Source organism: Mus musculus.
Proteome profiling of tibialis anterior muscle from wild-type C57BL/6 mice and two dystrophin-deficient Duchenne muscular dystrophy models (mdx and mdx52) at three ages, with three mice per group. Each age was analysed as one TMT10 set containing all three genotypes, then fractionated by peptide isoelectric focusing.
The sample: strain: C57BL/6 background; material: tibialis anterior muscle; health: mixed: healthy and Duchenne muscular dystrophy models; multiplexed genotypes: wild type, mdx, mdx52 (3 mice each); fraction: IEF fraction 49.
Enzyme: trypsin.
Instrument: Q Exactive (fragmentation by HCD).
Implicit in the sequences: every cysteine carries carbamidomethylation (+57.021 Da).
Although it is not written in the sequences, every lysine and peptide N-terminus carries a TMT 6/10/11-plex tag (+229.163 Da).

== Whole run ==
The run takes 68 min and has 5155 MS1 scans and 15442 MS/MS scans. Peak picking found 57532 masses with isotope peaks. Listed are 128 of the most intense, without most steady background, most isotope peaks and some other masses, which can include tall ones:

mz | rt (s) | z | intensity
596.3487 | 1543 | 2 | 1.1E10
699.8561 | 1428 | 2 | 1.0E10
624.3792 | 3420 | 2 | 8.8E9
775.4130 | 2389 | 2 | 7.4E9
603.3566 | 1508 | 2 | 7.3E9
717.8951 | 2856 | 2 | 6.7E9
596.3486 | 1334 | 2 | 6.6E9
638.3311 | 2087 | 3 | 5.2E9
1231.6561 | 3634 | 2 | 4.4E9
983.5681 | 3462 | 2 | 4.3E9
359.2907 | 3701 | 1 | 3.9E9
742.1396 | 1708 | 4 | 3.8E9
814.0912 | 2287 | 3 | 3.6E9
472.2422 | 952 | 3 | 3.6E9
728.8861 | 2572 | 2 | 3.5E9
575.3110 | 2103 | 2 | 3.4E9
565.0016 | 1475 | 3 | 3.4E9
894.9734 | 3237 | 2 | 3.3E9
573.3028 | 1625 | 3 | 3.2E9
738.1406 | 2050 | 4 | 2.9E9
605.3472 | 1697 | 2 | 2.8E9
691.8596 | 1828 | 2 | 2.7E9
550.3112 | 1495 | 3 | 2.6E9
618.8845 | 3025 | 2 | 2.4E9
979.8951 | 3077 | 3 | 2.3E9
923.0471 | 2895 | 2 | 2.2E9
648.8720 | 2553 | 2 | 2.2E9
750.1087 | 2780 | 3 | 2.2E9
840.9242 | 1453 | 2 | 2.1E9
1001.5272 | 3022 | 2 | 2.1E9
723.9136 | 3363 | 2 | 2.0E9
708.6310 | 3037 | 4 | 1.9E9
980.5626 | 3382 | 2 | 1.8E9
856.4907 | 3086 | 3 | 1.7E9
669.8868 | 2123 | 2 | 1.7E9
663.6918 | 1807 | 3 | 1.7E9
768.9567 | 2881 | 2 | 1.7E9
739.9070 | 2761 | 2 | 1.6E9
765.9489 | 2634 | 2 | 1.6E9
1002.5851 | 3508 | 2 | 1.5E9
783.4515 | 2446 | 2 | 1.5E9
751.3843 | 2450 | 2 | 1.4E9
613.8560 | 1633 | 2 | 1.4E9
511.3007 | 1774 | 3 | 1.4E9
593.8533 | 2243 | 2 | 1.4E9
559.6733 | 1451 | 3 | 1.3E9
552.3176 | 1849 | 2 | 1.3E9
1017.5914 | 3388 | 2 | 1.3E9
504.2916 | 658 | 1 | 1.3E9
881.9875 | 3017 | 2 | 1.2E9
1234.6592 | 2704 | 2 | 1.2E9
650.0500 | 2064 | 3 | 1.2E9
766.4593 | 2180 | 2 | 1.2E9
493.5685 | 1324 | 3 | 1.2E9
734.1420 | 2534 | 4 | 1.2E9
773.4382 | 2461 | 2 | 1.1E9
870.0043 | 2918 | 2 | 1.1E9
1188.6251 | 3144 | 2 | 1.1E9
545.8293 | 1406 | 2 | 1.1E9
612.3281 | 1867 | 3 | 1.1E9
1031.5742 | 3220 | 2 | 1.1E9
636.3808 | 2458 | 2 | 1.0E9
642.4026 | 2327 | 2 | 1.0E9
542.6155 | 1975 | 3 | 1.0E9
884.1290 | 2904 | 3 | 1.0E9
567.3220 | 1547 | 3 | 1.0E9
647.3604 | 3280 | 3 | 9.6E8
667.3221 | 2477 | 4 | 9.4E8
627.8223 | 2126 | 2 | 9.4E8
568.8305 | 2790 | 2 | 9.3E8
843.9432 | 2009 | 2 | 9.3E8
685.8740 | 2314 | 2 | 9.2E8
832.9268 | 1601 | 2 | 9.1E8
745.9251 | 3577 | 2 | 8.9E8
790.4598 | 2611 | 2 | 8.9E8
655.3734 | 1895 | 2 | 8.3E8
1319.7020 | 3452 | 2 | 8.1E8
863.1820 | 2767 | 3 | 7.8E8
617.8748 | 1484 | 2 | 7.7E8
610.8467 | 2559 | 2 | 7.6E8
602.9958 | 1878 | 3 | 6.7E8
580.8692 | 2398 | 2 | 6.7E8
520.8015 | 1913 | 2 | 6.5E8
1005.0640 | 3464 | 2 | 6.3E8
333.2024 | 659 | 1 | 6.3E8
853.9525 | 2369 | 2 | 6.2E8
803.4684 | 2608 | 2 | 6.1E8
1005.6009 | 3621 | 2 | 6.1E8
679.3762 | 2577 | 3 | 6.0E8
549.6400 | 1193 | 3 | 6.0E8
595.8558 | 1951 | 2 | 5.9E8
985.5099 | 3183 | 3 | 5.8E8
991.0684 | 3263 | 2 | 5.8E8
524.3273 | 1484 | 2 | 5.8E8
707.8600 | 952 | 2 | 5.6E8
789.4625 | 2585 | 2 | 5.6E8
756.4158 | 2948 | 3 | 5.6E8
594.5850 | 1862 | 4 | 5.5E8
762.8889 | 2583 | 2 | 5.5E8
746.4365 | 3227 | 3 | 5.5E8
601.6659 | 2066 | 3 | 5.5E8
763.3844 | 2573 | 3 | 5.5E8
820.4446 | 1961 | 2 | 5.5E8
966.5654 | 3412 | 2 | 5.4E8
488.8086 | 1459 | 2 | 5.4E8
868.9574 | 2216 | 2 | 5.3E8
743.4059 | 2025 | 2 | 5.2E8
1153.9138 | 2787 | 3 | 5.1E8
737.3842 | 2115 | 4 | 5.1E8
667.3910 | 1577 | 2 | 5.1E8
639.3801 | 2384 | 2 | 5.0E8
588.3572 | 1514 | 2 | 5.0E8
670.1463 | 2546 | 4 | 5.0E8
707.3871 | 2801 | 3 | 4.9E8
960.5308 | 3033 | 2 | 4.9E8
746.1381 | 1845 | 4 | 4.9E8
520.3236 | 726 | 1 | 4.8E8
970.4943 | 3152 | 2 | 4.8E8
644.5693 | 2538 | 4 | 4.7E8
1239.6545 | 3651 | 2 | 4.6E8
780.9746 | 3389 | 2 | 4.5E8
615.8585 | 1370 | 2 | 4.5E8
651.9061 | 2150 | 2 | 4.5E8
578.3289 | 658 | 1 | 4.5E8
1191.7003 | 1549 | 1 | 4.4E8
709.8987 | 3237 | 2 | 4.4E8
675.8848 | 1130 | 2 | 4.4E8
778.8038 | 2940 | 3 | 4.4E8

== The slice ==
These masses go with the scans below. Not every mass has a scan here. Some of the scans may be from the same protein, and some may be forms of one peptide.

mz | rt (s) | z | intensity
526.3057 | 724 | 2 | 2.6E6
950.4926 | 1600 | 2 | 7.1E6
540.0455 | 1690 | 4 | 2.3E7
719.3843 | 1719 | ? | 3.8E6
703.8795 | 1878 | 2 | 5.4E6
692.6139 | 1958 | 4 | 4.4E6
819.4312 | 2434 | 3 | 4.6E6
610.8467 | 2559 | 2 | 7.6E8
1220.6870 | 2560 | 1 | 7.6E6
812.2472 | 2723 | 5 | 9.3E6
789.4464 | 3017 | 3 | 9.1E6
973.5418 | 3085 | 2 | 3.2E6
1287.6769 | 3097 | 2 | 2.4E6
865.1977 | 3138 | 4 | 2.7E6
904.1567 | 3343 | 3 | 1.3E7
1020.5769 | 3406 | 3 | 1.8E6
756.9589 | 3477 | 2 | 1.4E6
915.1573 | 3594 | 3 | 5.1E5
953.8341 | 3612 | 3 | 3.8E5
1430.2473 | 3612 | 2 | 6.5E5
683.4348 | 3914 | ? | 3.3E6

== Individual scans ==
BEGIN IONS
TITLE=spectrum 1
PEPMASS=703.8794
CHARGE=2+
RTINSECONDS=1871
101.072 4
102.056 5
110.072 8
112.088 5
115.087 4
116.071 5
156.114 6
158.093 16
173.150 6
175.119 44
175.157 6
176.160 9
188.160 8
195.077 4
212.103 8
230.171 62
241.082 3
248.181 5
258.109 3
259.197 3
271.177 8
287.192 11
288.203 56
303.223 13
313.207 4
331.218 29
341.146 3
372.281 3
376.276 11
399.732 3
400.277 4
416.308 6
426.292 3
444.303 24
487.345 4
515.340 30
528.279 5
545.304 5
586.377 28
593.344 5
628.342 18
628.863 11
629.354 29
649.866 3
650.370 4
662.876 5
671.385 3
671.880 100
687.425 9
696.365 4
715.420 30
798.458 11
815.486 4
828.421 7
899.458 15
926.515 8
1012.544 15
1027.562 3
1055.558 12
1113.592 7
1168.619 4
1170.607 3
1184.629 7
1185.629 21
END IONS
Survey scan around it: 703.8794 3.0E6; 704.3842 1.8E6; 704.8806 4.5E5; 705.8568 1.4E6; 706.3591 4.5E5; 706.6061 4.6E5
Matched peaks: 175.119 = y1 +R | 288.203 = y2 +L | 545.304 = y4 +QE | 331.218 = b1 +T | 444.303 = b2 +L | 515.340 = b3 +A | 586.377 = b4 +A | 715.420 = b5 +E | 158.093 = y1-NH3 | 271.177 = y2-NH3 | 528.279 = y4-NH3 | 628.342 = y5-CH4SO | 828.421 = y7-CH4SO | 899.458 = y8-CH4SO | 1012.544 = y9-CH4SO | 426.292 = b2-H2O | 798.458 = b6-CH4SO | 926.515 = b7-CH4SO | 1055.558 = b8-CH4SO | 303.223 = a1 | 416.308 = a2 | 487.345 = a3 | 687.425 = a5 | 671.880 = parent-CH4SO^2 | 101.072 = Imm-Q | 102.056 = Imm-E | 112.088 = Imm-R-NH3 | 230.171 = cleaved tag
Peptide matches:
#1 TLAAEM[Oxidation]QELR [secure, 99%]
From: Cell cycle and apoptosis regulator protein 2 (Ccar2, Q8VDP4)

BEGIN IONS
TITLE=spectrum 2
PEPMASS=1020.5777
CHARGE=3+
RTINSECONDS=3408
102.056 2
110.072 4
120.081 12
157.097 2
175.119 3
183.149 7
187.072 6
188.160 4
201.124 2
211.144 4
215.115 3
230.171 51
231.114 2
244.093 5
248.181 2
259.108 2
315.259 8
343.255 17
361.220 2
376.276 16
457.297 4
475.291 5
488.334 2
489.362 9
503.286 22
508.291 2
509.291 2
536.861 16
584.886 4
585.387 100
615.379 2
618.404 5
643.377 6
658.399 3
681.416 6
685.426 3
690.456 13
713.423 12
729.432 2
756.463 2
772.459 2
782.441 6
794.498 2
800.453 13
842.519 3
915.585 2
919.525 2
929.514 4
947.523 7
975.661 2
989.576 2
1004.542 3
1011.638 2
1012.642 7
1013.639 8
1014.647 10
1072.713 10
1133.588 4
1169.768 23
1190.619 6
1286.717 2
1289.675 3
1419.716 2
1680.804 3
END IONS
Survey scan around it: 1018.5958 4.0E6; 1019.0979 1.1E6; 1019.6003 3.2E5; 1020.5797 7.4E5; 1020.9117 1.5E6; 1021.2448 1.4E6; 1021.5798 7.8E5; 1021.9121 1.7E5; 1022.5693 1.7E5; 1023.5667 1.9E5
Matched peaks: 376.276 = y1 +K | 489.362 = y2 +I | 618.404 = y3 +E | 975.661 = y4 +K | 488.334 = y4^2 | 1072.713 = y5 +P | 536.861 = y5^2 | 1169.768 = y6 +P | 585.387 = y6^2 | 690.456 = y8^2 +PL | 343.255 = b1 +L | 503.286 = b2 +C | 713.423 = b4 +PL | 800.453 = b5 +S | 947.523 = b6 +F | 1004.542 = b7 +G | 1133.588 = b8 +E | 1190.619 = b9 +G | 1289.675 = b10 +V | 1680.804 = b13 +EFD | 782.441 = b5-H2O | 929.514 = b6-H2O | 315.259 = a1 | 475.291 = a2 | 685.426 = a4 | 772.459 = a5 | 919.525 = a6 | 157.097 = GV internal | 183.149 = PL-CO internal | 187.072 = GE internal | 201.124 = LS internal | 211.144 = PL internal | 244.093 = GEG internal | 681.416 = PPKE internal | 794.498 = PPKEI internal | 102.056 = Imm-E | 120.081 = Imm-F | 230.171 = cleaved tag
Peptide matches:
#1 LCPLSFGEGVEFDPLPPKEIK [secure, 99%]
From: Refilin-B (Rflnb, Q5SVD0)

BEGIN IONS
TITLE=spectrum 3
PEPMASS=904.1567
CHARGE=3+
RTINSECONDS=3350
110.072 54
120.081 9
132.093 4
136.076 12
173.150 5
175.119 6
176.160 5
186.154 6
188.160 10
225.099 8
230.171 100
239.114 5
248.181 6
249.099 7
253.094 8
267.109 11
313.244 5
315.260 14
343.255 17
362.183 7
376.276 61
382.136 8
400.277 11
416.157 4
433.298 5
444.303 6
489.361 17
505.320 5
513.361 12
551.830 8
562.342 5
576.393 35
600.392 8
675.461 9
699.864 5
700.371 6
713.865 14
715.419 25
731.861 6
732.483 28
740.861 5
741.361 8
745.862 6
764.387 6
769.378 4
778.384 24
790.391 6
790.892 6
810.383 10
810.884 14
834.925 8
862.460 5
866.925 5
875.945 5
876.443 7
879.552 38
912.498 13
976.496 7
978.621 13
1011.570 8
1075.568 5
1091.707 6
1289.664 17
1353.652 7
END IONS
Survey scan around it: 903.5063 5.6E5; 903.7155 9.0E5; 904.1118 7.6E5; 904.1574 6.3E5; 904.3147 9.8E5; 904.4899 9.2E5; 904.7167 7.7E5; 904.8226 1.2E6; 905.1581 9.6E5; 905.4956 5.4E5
Matched peaks: 376.276 = y1 +K | 489.361 = y2 +L | 576.393 = y3 +S | 675.461 = y4 +V | 732.483 = y5 +G | 879.552 = y6 +F | 978.621 = y7 +V | 1091.707 = y8 +L | 343.255 = b1 +L | 400.277 = b2 +G | 513.361 = b3 +L | 600.392 = b4 +S | 715.419 = b5 +D | 862.460 = b6 +M[Oxidation] | 976.496 = b7 +N | 1075.568 = b8 +V | 1353.652 = b10 +YD | 745.862 = b11^2 +H | 810.383 = b12^2 +E | 866.925 = b13^2 +L | 912.498 = b7-CH4SO | 1011.570 = b8-CH4SO | 1289.664 = b10-CH4SO | 315.260 = a1 | 225.099 = DH-CO internal | 239.114 = HE-CO internal | 249.099 = HE-H2O internal | 253.094 = DH internal | 267.109 = HE internal | 382.136 = DHE internal | 416.157 = YDH internal | 110.072 = Imm-H | 120.081 = Imm-F | 136.076 = Imm-Y | 230.171 = cleaved tag | 810.884 = b12^2 iso1
Peptide matches:
#1 LGLSDM[Oxidation]NVYDHELVFGVSLK [secure, 99%]
From: Bleomycin hydrolase (Blmh, Q8R016)

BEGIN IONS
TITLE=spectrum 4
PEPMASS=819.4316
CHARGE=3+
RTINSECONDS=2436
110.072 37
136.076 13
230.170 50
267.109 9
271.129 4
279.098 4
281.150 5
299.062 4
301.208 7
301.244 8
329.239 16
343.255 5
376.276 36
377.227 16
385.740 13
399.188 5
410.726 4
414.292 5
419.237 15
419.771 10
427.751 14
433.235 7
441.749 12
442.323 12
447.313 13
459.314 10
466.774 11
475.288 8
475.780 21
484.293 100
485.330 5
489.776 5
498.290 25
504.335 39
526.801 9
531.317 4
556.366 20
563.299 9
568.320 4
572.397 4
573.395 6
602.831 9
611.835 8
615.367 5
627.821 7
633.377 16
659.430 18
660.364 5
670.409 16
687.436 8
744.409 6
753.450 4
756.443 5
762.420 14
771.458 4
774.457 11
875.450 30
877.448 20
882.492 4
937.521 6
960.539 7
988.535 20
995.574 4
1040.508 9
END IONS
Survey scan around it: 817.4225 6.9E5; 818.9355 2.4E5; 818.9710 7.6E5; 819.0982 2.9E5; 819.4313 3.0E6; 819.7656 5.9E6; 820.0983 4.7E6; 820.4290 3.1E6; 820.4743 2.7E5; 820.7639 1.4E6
Matched peaks: 376.276 = y1 +K | 419.237 = y5^2 | 343.255 = b1 +I | 531.317 = b3 +GM | 660.364 = b4 +E | 875.450 = b7 +SAG | 988.535 = b8 +I | 563.299 = b9^2 +H | 627.821 = b10^2 +E | 459.314 = y2-CH4SO | 572.397 = y3-CH4SO | 659.430 = y4-CH4SO | 410.726 = y5-NH3^2 | 960.539 = a8 | 110.072 = Imm-H | 136.076 = Imm-Y | 230.170 = cleaved tag
Peptide matches:
#1 IGMESAGIHETTYNSIM[Oxidation]K [probable, 90%]
From: Actin, alpha skeletal muscle (Acta1, P68134) (or a close relative)

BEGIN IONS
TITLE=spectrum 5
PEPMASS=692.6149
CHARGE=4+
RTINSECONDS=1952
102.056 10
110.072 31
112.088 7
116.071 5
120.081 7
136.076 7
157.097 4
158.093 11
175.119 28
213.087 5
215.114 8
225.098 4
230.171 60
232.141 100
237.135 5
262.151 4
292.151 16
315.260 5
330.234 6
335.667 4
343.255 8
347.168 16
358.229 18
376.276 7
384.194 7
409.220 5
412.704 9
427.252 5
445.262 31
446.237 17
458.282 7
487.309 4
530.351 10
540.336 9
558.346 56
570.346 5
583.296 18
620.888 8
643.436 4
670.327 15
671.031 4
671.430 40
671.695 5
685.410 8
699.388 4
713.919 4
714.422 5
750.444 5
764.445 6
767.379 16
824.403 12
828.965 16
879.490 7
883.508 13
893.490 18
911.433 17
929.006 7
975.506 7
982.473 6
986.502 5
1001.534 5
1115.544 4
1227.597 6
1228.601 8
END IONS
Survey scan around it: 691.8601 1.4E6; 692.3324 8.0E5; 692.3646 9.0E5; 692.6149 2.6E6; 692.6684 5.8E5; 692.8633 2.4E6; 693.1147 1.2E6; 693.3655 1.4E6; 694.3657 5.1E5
Matched peaks: 175.119 = y1 +R | 232.141 = y2 +G | 347.168 = y3 +D | 446.237 = y4 +V | 583.296 = y5 +H | 292.151 = y5^2 | 670.327 = y6 +S | 335.667 = y6^2 | 767.379 = y7 +P | 384.194 = y7^2 | 824.403 = y8 +G | 412.704 = y8^2 | 911.433 = y9 +S | 982.473 = y10 +A | 358.229 = b1 +Q | 445.262 = b2 +S | 558.346 = b3 +L | 671.430 = b4 +L | 883.508 = b6 +PD | 620.888 = b7^2 +K | 685.410 = b8^2 +E | 713.919 = b9^2 +G | 764.445 = b10^2 +T | 828.965 = b11^2 +E | 893.490 = b12^2 +E | 929.006 = b13^2 +A | 158.093 = y1-NH3 | 215.114 = y2-NH3 | 427.252 = b2-H2O | 540.336 = b3-H2O | 330.234 = a1 | 530.351 = a3 | 643.436 = a4 | 213.087 = PD internal | 225.098 = SH internal | 237.135 = HV internal | 487.309 = KE internal | 570.346 = PDK internal | 699.388 = PDKE internal | 102.056 = Imm-E | 110.072 = Imm-H | 112.088 = Imm-R-NH3 | 230.171 = cleaved tag | 714.422 = b9^2 iso1
Peptide matches:
#1 QSLLPDKEGTEEASGPSHVDGR [secure, 99%]
From: Tight junction-associated protein 1 (Tjap1, Q9DCD5)

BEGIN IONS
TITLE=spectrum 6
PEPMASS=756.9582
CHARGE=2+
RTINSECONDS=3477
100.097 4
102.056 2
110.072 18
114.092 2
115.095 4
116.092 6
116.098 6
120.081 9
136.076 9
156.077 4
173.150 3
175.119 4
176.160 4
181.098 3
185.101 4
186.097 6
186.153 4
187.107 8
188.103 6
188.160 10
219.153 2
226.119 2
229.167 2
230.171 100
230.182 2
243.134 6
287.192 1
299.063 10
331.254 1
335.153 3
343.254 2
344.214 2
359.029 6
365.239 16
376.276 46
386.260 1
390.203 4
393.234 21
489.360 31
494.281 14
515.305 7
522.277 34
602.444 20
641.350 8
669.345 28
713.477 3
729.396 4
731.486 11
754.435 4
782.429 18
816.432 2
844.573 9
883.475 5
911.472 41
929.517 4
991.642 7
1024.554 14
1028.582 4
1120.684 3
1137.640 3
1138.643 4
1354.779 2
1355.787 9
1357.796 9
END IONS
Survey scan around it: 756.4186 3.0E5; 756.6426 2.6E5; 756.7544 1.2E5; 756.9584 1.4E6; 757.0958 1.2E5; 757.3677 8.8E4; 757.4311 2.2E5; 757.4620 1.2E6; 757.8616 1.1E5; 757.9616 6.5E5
Matched peaks: 376.276 = y1 +K | 489.360 = y2 +L | 602.444 = y3 +I | 731.486 = y4 +E | 844.573 = y5 +L | 991.642 = y6 +F | 1120.684 = y7 +E | 393.234 = b1 +Y | 522.277 = b2 +E | 669.345 = b3 +F | 782.429 = b4 +L | 911.472 = b5 +E | 1024.554 = b6 +I | 1137.640 = b7 +L | 713.477 = y4-H2O | 365.239 = a1 | 494.281 = a2 | 641.350 = a3 | 754.435 = a4 | 883.475 = a5 | 243.134 = LE internal | 390.203 = EFL internal | 102.056 = Imm-E | 120.081 = Imm-F | 136.076 = Imm-Y | 230.171 = cleaved tag | 1138.643 = b7 iso1
Peptide matches:
#1 YEFLEILK [secure, 99%]
From: Calsequestrin-2 (Casq2, O09161)

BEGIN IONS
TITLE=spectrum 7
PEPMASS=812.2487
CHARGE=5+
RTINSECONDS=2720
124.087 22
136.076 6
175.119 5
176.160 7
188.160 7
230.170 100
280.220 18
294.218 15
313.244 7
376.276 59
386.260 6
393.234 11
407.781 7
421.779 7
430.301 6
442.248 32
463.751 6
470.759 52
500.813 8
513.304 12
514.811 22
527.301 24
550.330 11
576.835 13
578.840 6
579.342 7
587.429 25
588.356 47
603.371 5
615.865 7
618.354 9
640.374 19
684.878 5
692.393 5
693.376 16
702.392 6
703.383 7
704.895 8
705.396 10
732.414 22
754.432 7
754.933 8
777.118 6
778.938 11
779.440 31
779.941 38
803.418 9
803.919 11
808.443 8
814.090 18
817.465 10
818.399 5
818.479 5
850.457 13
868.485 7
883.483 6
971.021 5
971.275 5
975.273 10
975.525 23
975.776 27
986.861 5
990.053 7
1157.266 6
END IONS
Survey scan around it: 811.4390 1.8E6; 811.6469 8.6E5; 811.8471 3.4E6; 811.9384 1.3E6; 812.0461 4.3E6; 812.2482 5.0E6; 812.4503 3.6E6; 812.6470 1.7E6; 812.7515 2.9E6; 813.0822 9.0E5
Matched peaks: -
Peptide matches: not identified

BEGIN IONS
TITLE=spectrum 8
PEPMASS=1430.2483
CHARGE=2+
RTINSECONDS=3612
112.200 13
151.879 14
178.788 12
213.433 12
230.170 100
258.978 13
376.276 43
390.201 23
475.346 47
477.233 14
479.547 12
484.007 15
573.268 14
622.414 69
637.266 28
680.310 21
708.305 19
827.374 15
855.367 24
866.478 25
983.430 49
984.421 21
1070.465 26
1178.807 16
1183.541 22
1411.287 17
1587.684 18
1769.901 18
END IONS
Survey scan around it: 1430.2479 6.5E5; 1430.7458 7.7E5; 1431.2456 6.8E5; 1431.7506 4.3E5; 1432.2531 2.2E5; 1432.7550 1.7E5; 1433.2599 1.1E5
Matched peaks: 376.276 = y1 +K | 475.346 = y2 +V | 622.414 = y3 +F | 866.478 = y5 +ED | 390.201 = b1 +C | 477.233 = b2 +S | 637.266 = b3 +C | 708.305 = b4 +A | 855.367 = b5 +F | 983.430 = b6 +Q | 1070.465 = b7 +S | 1183.541 = b8 +L | 680.310 = a4 | 827.374 = a5 | 230.170 = cleaved tag
Peptide matches:
#1 CSCAFQSLLPLYGPAVEDFVK [secure, 99%]
From: Protein SAAL1 (Saal1, Q9D2C2)

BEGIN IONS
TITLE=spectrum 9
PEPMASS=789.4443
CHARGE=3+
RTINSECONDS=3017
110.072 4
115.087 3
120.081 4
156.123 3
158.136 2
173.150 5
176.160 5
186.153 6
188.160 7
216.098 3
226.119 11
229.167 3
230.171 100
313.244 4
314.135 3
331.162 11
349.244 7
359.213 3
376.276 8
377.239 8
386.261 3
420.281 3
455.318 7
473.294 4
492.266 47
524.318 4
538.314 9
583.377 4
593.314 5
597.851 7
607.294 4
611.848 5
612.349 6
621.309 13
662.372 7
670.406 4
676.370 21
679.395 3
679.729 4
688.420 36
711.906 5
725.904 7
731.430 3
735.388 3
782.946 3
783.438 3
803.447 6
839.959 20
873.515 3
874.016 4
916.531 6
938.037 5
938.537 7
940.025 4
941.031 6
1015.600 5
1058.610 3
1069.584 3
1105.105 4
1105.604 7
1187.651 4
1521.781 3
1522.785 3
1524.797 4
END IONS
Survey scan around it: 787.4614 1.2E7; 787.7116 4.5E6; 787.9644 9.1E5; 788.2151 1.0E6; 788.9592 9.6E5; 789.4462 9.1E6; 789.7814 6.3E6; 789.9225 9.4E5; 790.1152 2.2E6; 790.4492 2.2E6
Matched peaks: -
Peptide matches: unidentified

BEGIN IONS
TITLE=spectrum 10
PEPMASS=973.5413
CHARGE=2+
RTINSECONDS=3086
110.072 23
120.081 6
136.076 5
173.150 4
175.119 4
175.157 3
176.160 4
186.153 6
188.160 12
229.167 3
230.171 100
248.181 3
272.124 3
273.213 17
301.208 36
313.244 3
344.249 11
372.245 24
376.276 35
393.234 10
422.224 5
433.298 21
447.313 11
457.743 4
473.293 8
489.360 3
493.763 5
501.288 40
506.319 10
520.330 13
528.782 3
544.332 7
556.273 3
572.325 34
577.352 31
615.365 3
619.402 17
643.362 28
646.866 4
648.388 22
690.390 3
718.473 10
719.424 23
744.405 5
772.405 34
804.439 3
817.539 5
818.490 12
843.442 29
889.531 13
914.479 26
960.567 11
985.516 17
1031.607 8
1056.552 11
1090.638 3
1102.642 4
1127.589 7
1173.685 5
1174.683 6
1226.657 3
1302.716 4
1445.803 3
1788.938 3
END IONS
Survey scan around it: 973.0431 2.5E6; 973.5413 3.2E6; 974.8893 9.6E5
Matched peaks: 376.276 = y1 +K | 433.298 = y2 +G | 520.330 = y3 +S | 577.352 = y4 +G | 648.388 = y5 +A | 719.424 = y6 +A | 818.490 = y7 +V | 889.531 = y8 +A | 960.567 = y9 +A | 1031.607 = y10 +A | 1102.642 = y11 +A | 1173.685 = y12 +A | 1302.716 = y13 +E | 301.208 = b1 +A | 372.245 = b2 +A | 501.288 = b3 +E | 572.325 = b4 +A | 643.362 = b5 +A | 772.405 = b6 +E | 843.442 = b7 +A | 914.479 = b8 +A | 985.516 = b9 +A | 1056.552 = b10 +A | 1127.589 = b11 +A | 1226.657 = b12 +V | 273.213 = a1 | 344.249 = a2 | 473.293 = a3 | 544.332 = a4 | 615.365 = a5 | 744.405 = a6 | 272.124 = AEA internal | 230.171 = cleaved tag | 1174.683 = y12 iso1
Peptide matches:
#1 AAEAAEAAAAAVAAGSGK picked at isotope +1 [secure, 99%]
From: Zinc finger TRAF-type-containing protein 1 (Zftraf1, P0DW87)

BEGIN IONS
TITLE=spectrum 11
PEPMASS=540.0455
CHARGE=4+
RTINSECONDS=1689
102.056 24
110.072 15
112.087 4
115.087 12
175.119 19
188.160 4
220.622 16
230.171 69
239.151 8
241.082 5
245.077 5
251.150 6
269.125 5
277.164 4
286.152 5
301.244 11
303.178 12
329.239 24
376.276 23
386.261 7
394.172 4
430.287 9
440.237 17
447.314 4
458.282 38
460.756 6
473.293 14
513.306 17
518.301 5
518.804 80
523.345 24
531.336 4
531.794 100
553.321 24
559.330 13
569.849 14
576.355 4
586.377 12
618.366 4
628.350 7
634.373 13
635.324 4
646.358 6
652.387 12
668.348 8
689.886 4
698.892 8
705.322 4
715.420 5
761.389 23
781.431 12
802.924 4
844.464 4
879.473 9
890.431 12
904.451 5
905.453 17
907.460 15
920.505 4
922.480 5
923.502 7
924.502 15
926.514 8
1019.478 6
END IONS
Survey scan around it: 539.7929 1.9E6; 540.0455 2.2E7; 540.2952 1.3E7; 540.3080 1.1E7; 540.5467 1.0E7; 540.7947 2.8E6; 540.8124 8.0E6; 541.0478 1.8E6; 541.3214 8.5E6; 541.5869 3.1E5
Matched peaks: 175.119 = y1 +R | 303.178 = y2 +Q | 440.237 = y3 +H | 220.622 = y3^2 | 553.321 = y4 +L | 277.164 = y4^2 | 668.348 = y5 +D | 513.306 = y6^2 +K | 569.849 = y7^2 +I | 634.373 = y8^2 +E | 698.892 = y9^2 +E | 329.239 = b1 +V | 458.282 = b2 +E | 559.330 = b3 +T | 646.358 = b4 +S | 761.389 = b5 +D | 890.431 = b6 +E | 1019.478 = b7 +E | 802.924 = b10^2 +IKD | 286.152 = y2-NH3 | 689.886 = y9-H2O^2 | 628.350 = b4-H2O | 301.244 = a1 | 430.287 = a2 | 531.336 = a3 | 618.366 = a4 | 586.377 = IKD internal | 715.420 = EIKD internal | 102.056 = Imm-E | 110.072 = Imm-H | 112.087 = Imm-R-NH3 | 230.171 = cleaved tag
Peptide matches:
#1 VETSDEEIKDLHQR [secure, 99%]
From: Epoxide hydrolase 1 (Ephx1, Q9D379)

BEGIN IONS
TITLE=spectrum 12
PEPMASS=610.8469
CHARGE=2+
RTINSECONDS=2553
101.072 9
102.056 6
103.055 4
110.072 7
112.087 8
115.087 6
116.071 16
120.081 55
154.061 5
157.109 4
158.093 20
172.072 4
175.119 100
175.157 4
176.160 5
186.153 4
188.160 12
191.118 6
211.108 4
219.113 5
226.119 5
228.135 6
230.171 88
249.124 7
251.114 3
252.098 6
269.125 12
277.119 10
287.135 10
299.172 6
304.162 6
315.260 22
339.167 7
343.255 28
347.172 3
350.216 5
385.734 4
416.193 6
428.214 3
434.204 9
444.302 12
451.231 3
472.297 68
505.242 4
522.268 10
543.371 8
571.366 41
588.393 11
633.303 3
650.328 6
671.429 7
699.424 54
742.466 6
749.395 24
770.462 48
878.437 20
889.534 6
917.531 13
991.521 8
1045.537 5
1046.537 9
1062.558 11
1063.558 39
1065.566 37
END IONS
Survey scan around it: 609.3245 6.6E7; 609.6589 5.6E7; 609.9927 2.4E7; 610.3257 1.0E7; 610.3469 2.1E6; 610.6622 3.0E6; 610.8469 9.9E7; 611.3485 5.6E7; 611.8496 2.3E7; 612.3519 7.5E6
Matched peaks: 175.119 = y1 +R | 304.162 = y2 +E | 451.231 = y3 +F | 522.268 = y4 +A | 650.328 = y5 +Q | 749.395 = y6 +V | 878.437 = y7 +E | 343.255 = b1 +L | 472.297 = b2 +E | 571.366 = b3 +V | 699.424 = b4 +Q | 770.462 = b5 +A | 917.531 = b6 +F | 157.109 = y1-H2O | 158.093 = y1-NH3 | 287.135 = y2-NH3 | 434.204 = y3-NH3 | 505.242 = y4-NH3 | 633.303 = y5-NH3 | 315.260 = a1 | 444.302 = a2 | 543.371 = a3 | 671.429 = a4 | 742.466 = a5 | 889.534 = a6 | 191.118 = AF-CO internal | 219.113 = AF internal | 228.135 = VQ internal | 249.124 = FE-CO internal | 277.119 = FE internal | 299.172 = VQA internal | 347.172 = QAF internal | 428.214 = EVQA internal | 101.072 = Imm-Q | 102.056 = Imm-E | 112.087 = Imm-R-NH3 | 120.081 = Imm-F | 230.171 = cleaved tag
Peptide matches:
#1 LEVQAFER [secure, 99%]
From: Calsequestrin-2 (Casq2, O09161)

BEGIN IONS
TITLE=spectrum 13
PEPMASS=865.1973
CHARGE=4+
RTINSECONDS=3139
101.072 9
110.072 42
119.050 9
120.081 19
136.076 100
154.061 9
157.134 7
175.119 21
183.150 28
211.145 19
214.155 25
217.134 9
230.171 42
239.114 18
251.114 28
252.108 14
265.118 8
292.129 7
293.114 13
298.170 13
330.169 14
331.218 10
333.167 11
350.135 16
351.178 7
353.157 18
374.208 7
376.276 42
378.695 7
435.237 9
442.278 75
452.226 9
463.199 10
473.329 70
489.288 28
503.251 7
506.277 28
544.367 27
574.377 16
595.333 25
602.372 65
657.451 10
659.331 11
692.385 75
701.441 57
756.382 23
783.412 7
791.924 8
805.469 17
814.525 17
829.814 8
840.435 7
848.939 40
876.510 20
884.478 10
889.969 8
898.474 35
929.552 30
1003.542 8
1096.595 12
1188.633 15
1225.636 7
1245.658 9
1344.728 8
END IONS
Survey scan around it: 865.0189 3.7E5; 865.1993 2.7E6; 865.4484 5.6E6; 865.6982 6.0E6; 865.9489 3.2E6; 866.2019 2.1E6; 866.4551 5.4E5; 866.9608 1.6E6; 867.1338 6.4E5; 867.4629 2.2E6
Matched peaks: 175.119 = y1 +R | 435.237 = y3 +IM[Oxidation] | 506.277 = y4 +A | 659.331 = y5 +H[Oxidation] | 330.169 = y5^2 | 756.382 = y6 +P | 378.695 = y6^2 | 331.218 = b1 +T | 489.288 = b3 +TG | 602.372 = b4 +I | 701.441 = b5 +V | 814.525 = b6 +L | 929.552 = b7 +D | 1188.633 = b10 +SGD | 1245.658 = b11 +G | 1344.728 = b12 +V | 791.924 = b14^2 +TH | 848.939 = b15^2 +N | 898.474 = b16^2 +V | 1003.542 = b18^2 +PI | 442.278 = y4-CH4SO | 595.333 = y5-CH4SO | 298.170 = y5-CH4SO^2 | 692.385 = y6-CH4SO | 805.469 = y7-CH4SO | 876.510 = y8-CH4SO | 1096.595 = y10-CH4SO | 1225.636 = y11-CH4SO | 840.435 = b15-NH3^2 | 889.969 = b16-NH3^2 | 574.377 = a4 | 183.150 = PI-CO internal | 211.145 = PI internal | 239.114 = TH internal | 251.114 = PH[Oxidation] internal | 252.108 = HN internal | 265.118 = YE-CO internal | 292.129 = GYA internal | 293.114 = YE internal | 350.135 = YEG internal | 351.178 = HNV internal | 353.157 = THN internal | 374.208 = PIY internal | 452.226 = VTHN internal | 503.251 = PIYE internal | 110.072 = Imm-H | 136.076 = Imm-Y | 230.171 = cleaved tag
Peptide matches:
#1 TTGIVLDSGDGVTHNVPIYEGYALPH[Oxidation]AIM[Oxidation]R [probable, 85%]
#2 TTGIVLDSGDGVTHNVPIYEGYALP[Oxidation]HAIM[Oxidation]R [outside chance, 5%]
Localization is not certain.
From: Actin, alpha skeletal muscle (Acta1, P68134) (or a close relative)

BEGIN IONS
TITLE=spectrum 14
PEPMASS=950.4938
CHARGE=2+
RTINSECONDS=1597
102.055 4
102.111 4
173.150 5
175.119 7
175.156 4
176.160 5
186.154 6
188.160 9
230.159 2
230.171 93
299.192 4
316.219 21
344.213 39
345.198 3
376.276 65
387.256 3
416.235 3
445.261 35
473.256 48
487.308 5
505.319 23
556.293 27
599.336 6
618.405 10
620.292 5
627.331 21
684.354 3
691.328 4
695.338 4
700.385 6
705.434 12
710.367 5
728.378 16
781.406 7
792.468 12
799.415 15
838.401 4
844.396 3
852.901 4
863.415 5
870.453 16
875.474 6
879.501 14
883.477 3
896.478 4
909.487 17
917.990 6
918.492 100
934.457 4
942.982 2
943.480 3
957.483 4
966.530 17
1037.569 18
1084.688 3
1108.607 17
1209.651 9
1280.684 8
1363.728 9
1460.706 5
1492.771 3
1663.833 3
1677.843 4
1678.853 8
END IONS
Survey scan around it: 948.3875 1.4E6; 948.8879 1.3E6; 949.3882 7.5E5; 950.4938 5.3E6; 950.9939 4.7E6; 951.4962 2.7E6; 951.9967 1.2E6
Matched peaks: 376.276 = y1 +K | 505.319 = y2 +E | 618.405 = y3 +L | 705.434 = y4 +S | 792.468 = y5 +S | 879.501 = y6 +S | 966.530 = y7 +S | 1037.569 = y8 +A | 1108.607 = y9 +A | 1209.651 = y10 +T | 1280.684 = y11 +A | 344.213 = b1 +N | 473.256 = b2 +E | 620.292 = b3 +M[Oxidation] | 691.328 = b4 +A | 863.415 = b6 +TA | 934.457 = b7 +A | 487.308 = y2-H2O | 1363.728 = y12-CH4SO | 1492.771 = y13-CH4SO | 556.293 = b3-CH4SO | 627.331 = b4-CH4SO | 728.378 = b5-CH4SO | 799.415 = b6-CH4SO | 870.453 = b7-CH4SO | 957.483 = b8-CH4SO | 1460.706 = b13-CH4SO | 316.219 = a1 | 445.261 = a2 | 918.492 = parent-CH4SO^2 | 102.055 = Imm-E | 230.171 = cleaved tag
Peptide matches:
#1 NEM[Oxidation]ATAASSSSLEK [secure, 99%]
From: Actin, alpha skeletal muscle (Acta1, P68134) (or a close relative)

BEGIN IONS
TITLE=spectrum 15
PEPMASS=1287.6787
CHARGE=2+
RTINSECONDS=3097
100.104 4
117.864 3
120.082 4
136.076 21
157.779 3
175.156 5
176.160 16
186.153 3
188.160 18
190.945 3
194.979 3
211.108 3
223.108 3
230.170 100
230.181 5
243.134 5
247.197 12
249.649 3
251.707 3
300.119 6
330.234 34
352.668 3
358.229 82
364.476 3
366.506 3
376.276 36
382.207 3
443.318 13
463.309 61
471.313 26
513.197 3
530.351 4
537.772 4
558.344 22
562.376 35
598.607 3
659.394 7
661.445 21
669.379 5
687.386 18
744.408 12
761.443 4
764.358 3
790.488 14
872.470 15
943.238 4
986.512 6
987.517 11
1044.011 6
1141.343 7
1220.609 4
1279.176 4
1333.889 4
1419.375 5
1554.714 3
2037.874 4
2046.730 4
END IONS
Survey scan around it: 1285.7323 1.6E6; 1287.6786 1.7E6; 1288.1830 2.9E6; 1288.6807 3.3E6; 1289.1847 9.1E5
Matched peaks: 376.276 = y1 +K | 463.309 = y2 +S | 562.376 = y3 +V | 661.445 = y4 +V | 790.488 = y5 +E | 358.229 = b1 +Q | 471.313 = b2 +L | 558.344 = b3 +S | 687.386 = b4 +E | 744.408 = b5 +G | 872.470 = b6 +Q | 986.512 = b7 +N | 1220.609 = b9 +SF | 1044.011 = y17-NH3^2 | 669.379 = b4-H2O | 330.234 = a1 | 443.318 = a2 | 530.351 = a3 | 659.394 = a4 | 243.134 = LE internal | 120.082 = Imm-F | 136.076 = Imm-Y | 230.170 = cleaved tag
Peptide matches:
#1 QLSEGQNSFSNSYLEVVSK [secure, 99%]
From: Expressed sequence AI182371 (AI182371, A2AS37)

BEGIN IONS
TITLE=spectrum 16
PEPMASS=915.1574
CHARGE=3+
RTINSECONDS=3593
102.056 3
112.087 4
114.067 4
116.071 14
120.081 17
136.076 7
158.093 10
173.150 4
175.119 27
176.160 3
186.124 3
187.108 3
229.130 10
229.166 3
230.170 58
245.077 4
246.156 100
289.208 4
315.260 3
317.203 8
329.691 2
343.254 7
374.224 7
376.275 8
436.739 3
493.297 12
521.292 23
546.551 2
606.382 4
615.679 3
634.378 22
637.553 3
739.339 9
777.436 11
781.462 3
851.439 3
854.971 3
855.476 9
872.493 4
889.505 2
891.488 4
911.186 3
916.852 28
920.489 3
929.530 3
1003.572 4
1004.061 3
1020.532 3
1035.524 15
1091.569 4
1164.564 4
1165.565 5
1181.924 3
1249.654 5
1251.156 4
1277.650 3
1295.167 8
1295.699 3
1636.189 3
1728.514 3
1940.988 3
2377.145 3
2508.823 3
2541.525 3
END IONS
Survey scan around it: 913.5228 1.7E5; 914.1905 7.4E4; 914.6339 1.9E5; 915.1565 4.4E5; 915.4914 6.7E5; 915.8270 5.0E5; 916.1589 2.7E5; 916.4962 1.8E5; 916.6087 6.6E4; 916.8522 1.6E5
Matched peaks: 175.119 = y1 +R | 246.156 = y2 +A | 739.339 = y7 | 854.971 = y14^2 | 317.203 = b1 +S | 374.224 = b2 +G | 521.292 = b3 +F | 634.378 = b4 +I | 777.436 = b5 +E[Methyl] | 920.489 = b6 +E[Methyl] | 1035.524 = b7 +D | 1164.564 = b8 +E | 1277.650 = b9 +L | 1249.654 = b19^2 | 158.093 = y1-NH3 | 229.130 = y2-NH3 | 289.208 = a1 | 493.297 = a3 | 606.382 = a4 | 245.077 = DE internal | 102.056 = Imm-E | 112.087 = Imm-R-NH3 | 120.081 = Imm-F | 230.170 = cleaved tag | 1165.565 = b8 iso1
Peptide matches:
#1 SGFIE[Methyl]E[Methyl]DELGSILKGFSSDAR [probable, 90%]
From: Parvalbumin alpha (Pvalb, P32848)

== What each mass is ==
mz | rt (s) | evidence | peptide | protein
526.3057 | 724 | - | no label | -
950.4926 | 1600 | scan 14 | NEM[Oxidation]ATAASSSSLEK | Acta1 (or a close relative)
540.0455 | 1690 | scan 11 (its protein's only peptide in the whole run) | VETSDEEIKDLHQR | Ephx1 (rests on one peptide)
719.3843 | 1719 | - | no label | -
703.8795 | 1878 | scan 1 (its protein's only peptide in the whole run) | TLAAEM[Oxidation]QELR | Ccar2 (rests on one peptide)
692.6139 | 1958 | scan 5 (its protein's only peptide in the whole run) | QSLLPDKEGTEEASGPSHVDGR | Tjap1 (rests on one peptide)
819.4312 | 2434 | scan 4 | IGMESAGIHETTYNSIM[Oxidation]K | Acta1 (or a close relative)
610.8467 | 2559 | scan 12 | LEVQAFER | Casq2
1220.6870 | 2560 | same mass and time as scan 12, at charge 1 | LEVQAFER | Casq2
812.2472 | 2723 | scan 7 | no label | -
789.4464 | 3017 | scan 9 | no label | -
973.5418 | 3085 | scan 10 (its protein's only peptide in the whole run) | AAEAAEAAAAAVAAGSGK picked at isotope +1 | Zftraf1 (rests on one peptide)
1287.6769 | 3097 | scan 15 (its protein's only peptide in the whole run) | QLSEGQNSFSNSYLEVVSK | Expressed sequence AI182371 (A2AS37) (rests on one peptide)
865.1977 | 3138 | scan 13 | TTGIVLDSGDGVTHNVPIYEGYALPH[Oxidation]AIM[Oxidation]R (site uncertain) | Acta1 (or a close relative)
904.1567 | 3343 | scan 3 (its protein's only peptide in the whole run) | LGLSDM[Oxidation]NVYDHELVFGVSLK | Blmh (rests on one peptide)
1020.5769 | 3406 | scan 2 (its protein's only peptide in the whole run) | LCPLSFGEGVEFDPLPPKEIK | Rflnb (rests on one peptide)
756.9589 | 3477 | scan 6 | YEFLEILK | Casq2
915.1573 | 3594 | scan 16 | SGFIE[Methyl]E[Methyl]DELGSILKGFSSDAR | Pvalb
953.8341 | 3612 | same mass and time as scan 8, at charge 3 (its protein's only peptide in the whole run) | CSCAFQSLLPLYGPAVEDFVK | Saal1 (rests on one peptide)
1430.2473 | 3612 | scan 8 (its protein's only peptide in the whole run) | CSCAFQSLLPLYGPAVEDFVK | Saal1 (rests on one peptide)
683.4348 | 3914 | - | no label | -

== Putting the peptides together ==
- Scans 4, 13 and 14: 3 peptides of Actin, alpha skeletal muscle (Acta1, P68134). These scans cover residues 150-179, 227-240 and 269-286 of its 377 residues. Each could also come from a close relative.
- Scans 6 and 12: 2 peptides of Calsequestrin-2 (Casq2, O09161). These scans cover residues 153-160 and 282-289 of its 415 residues.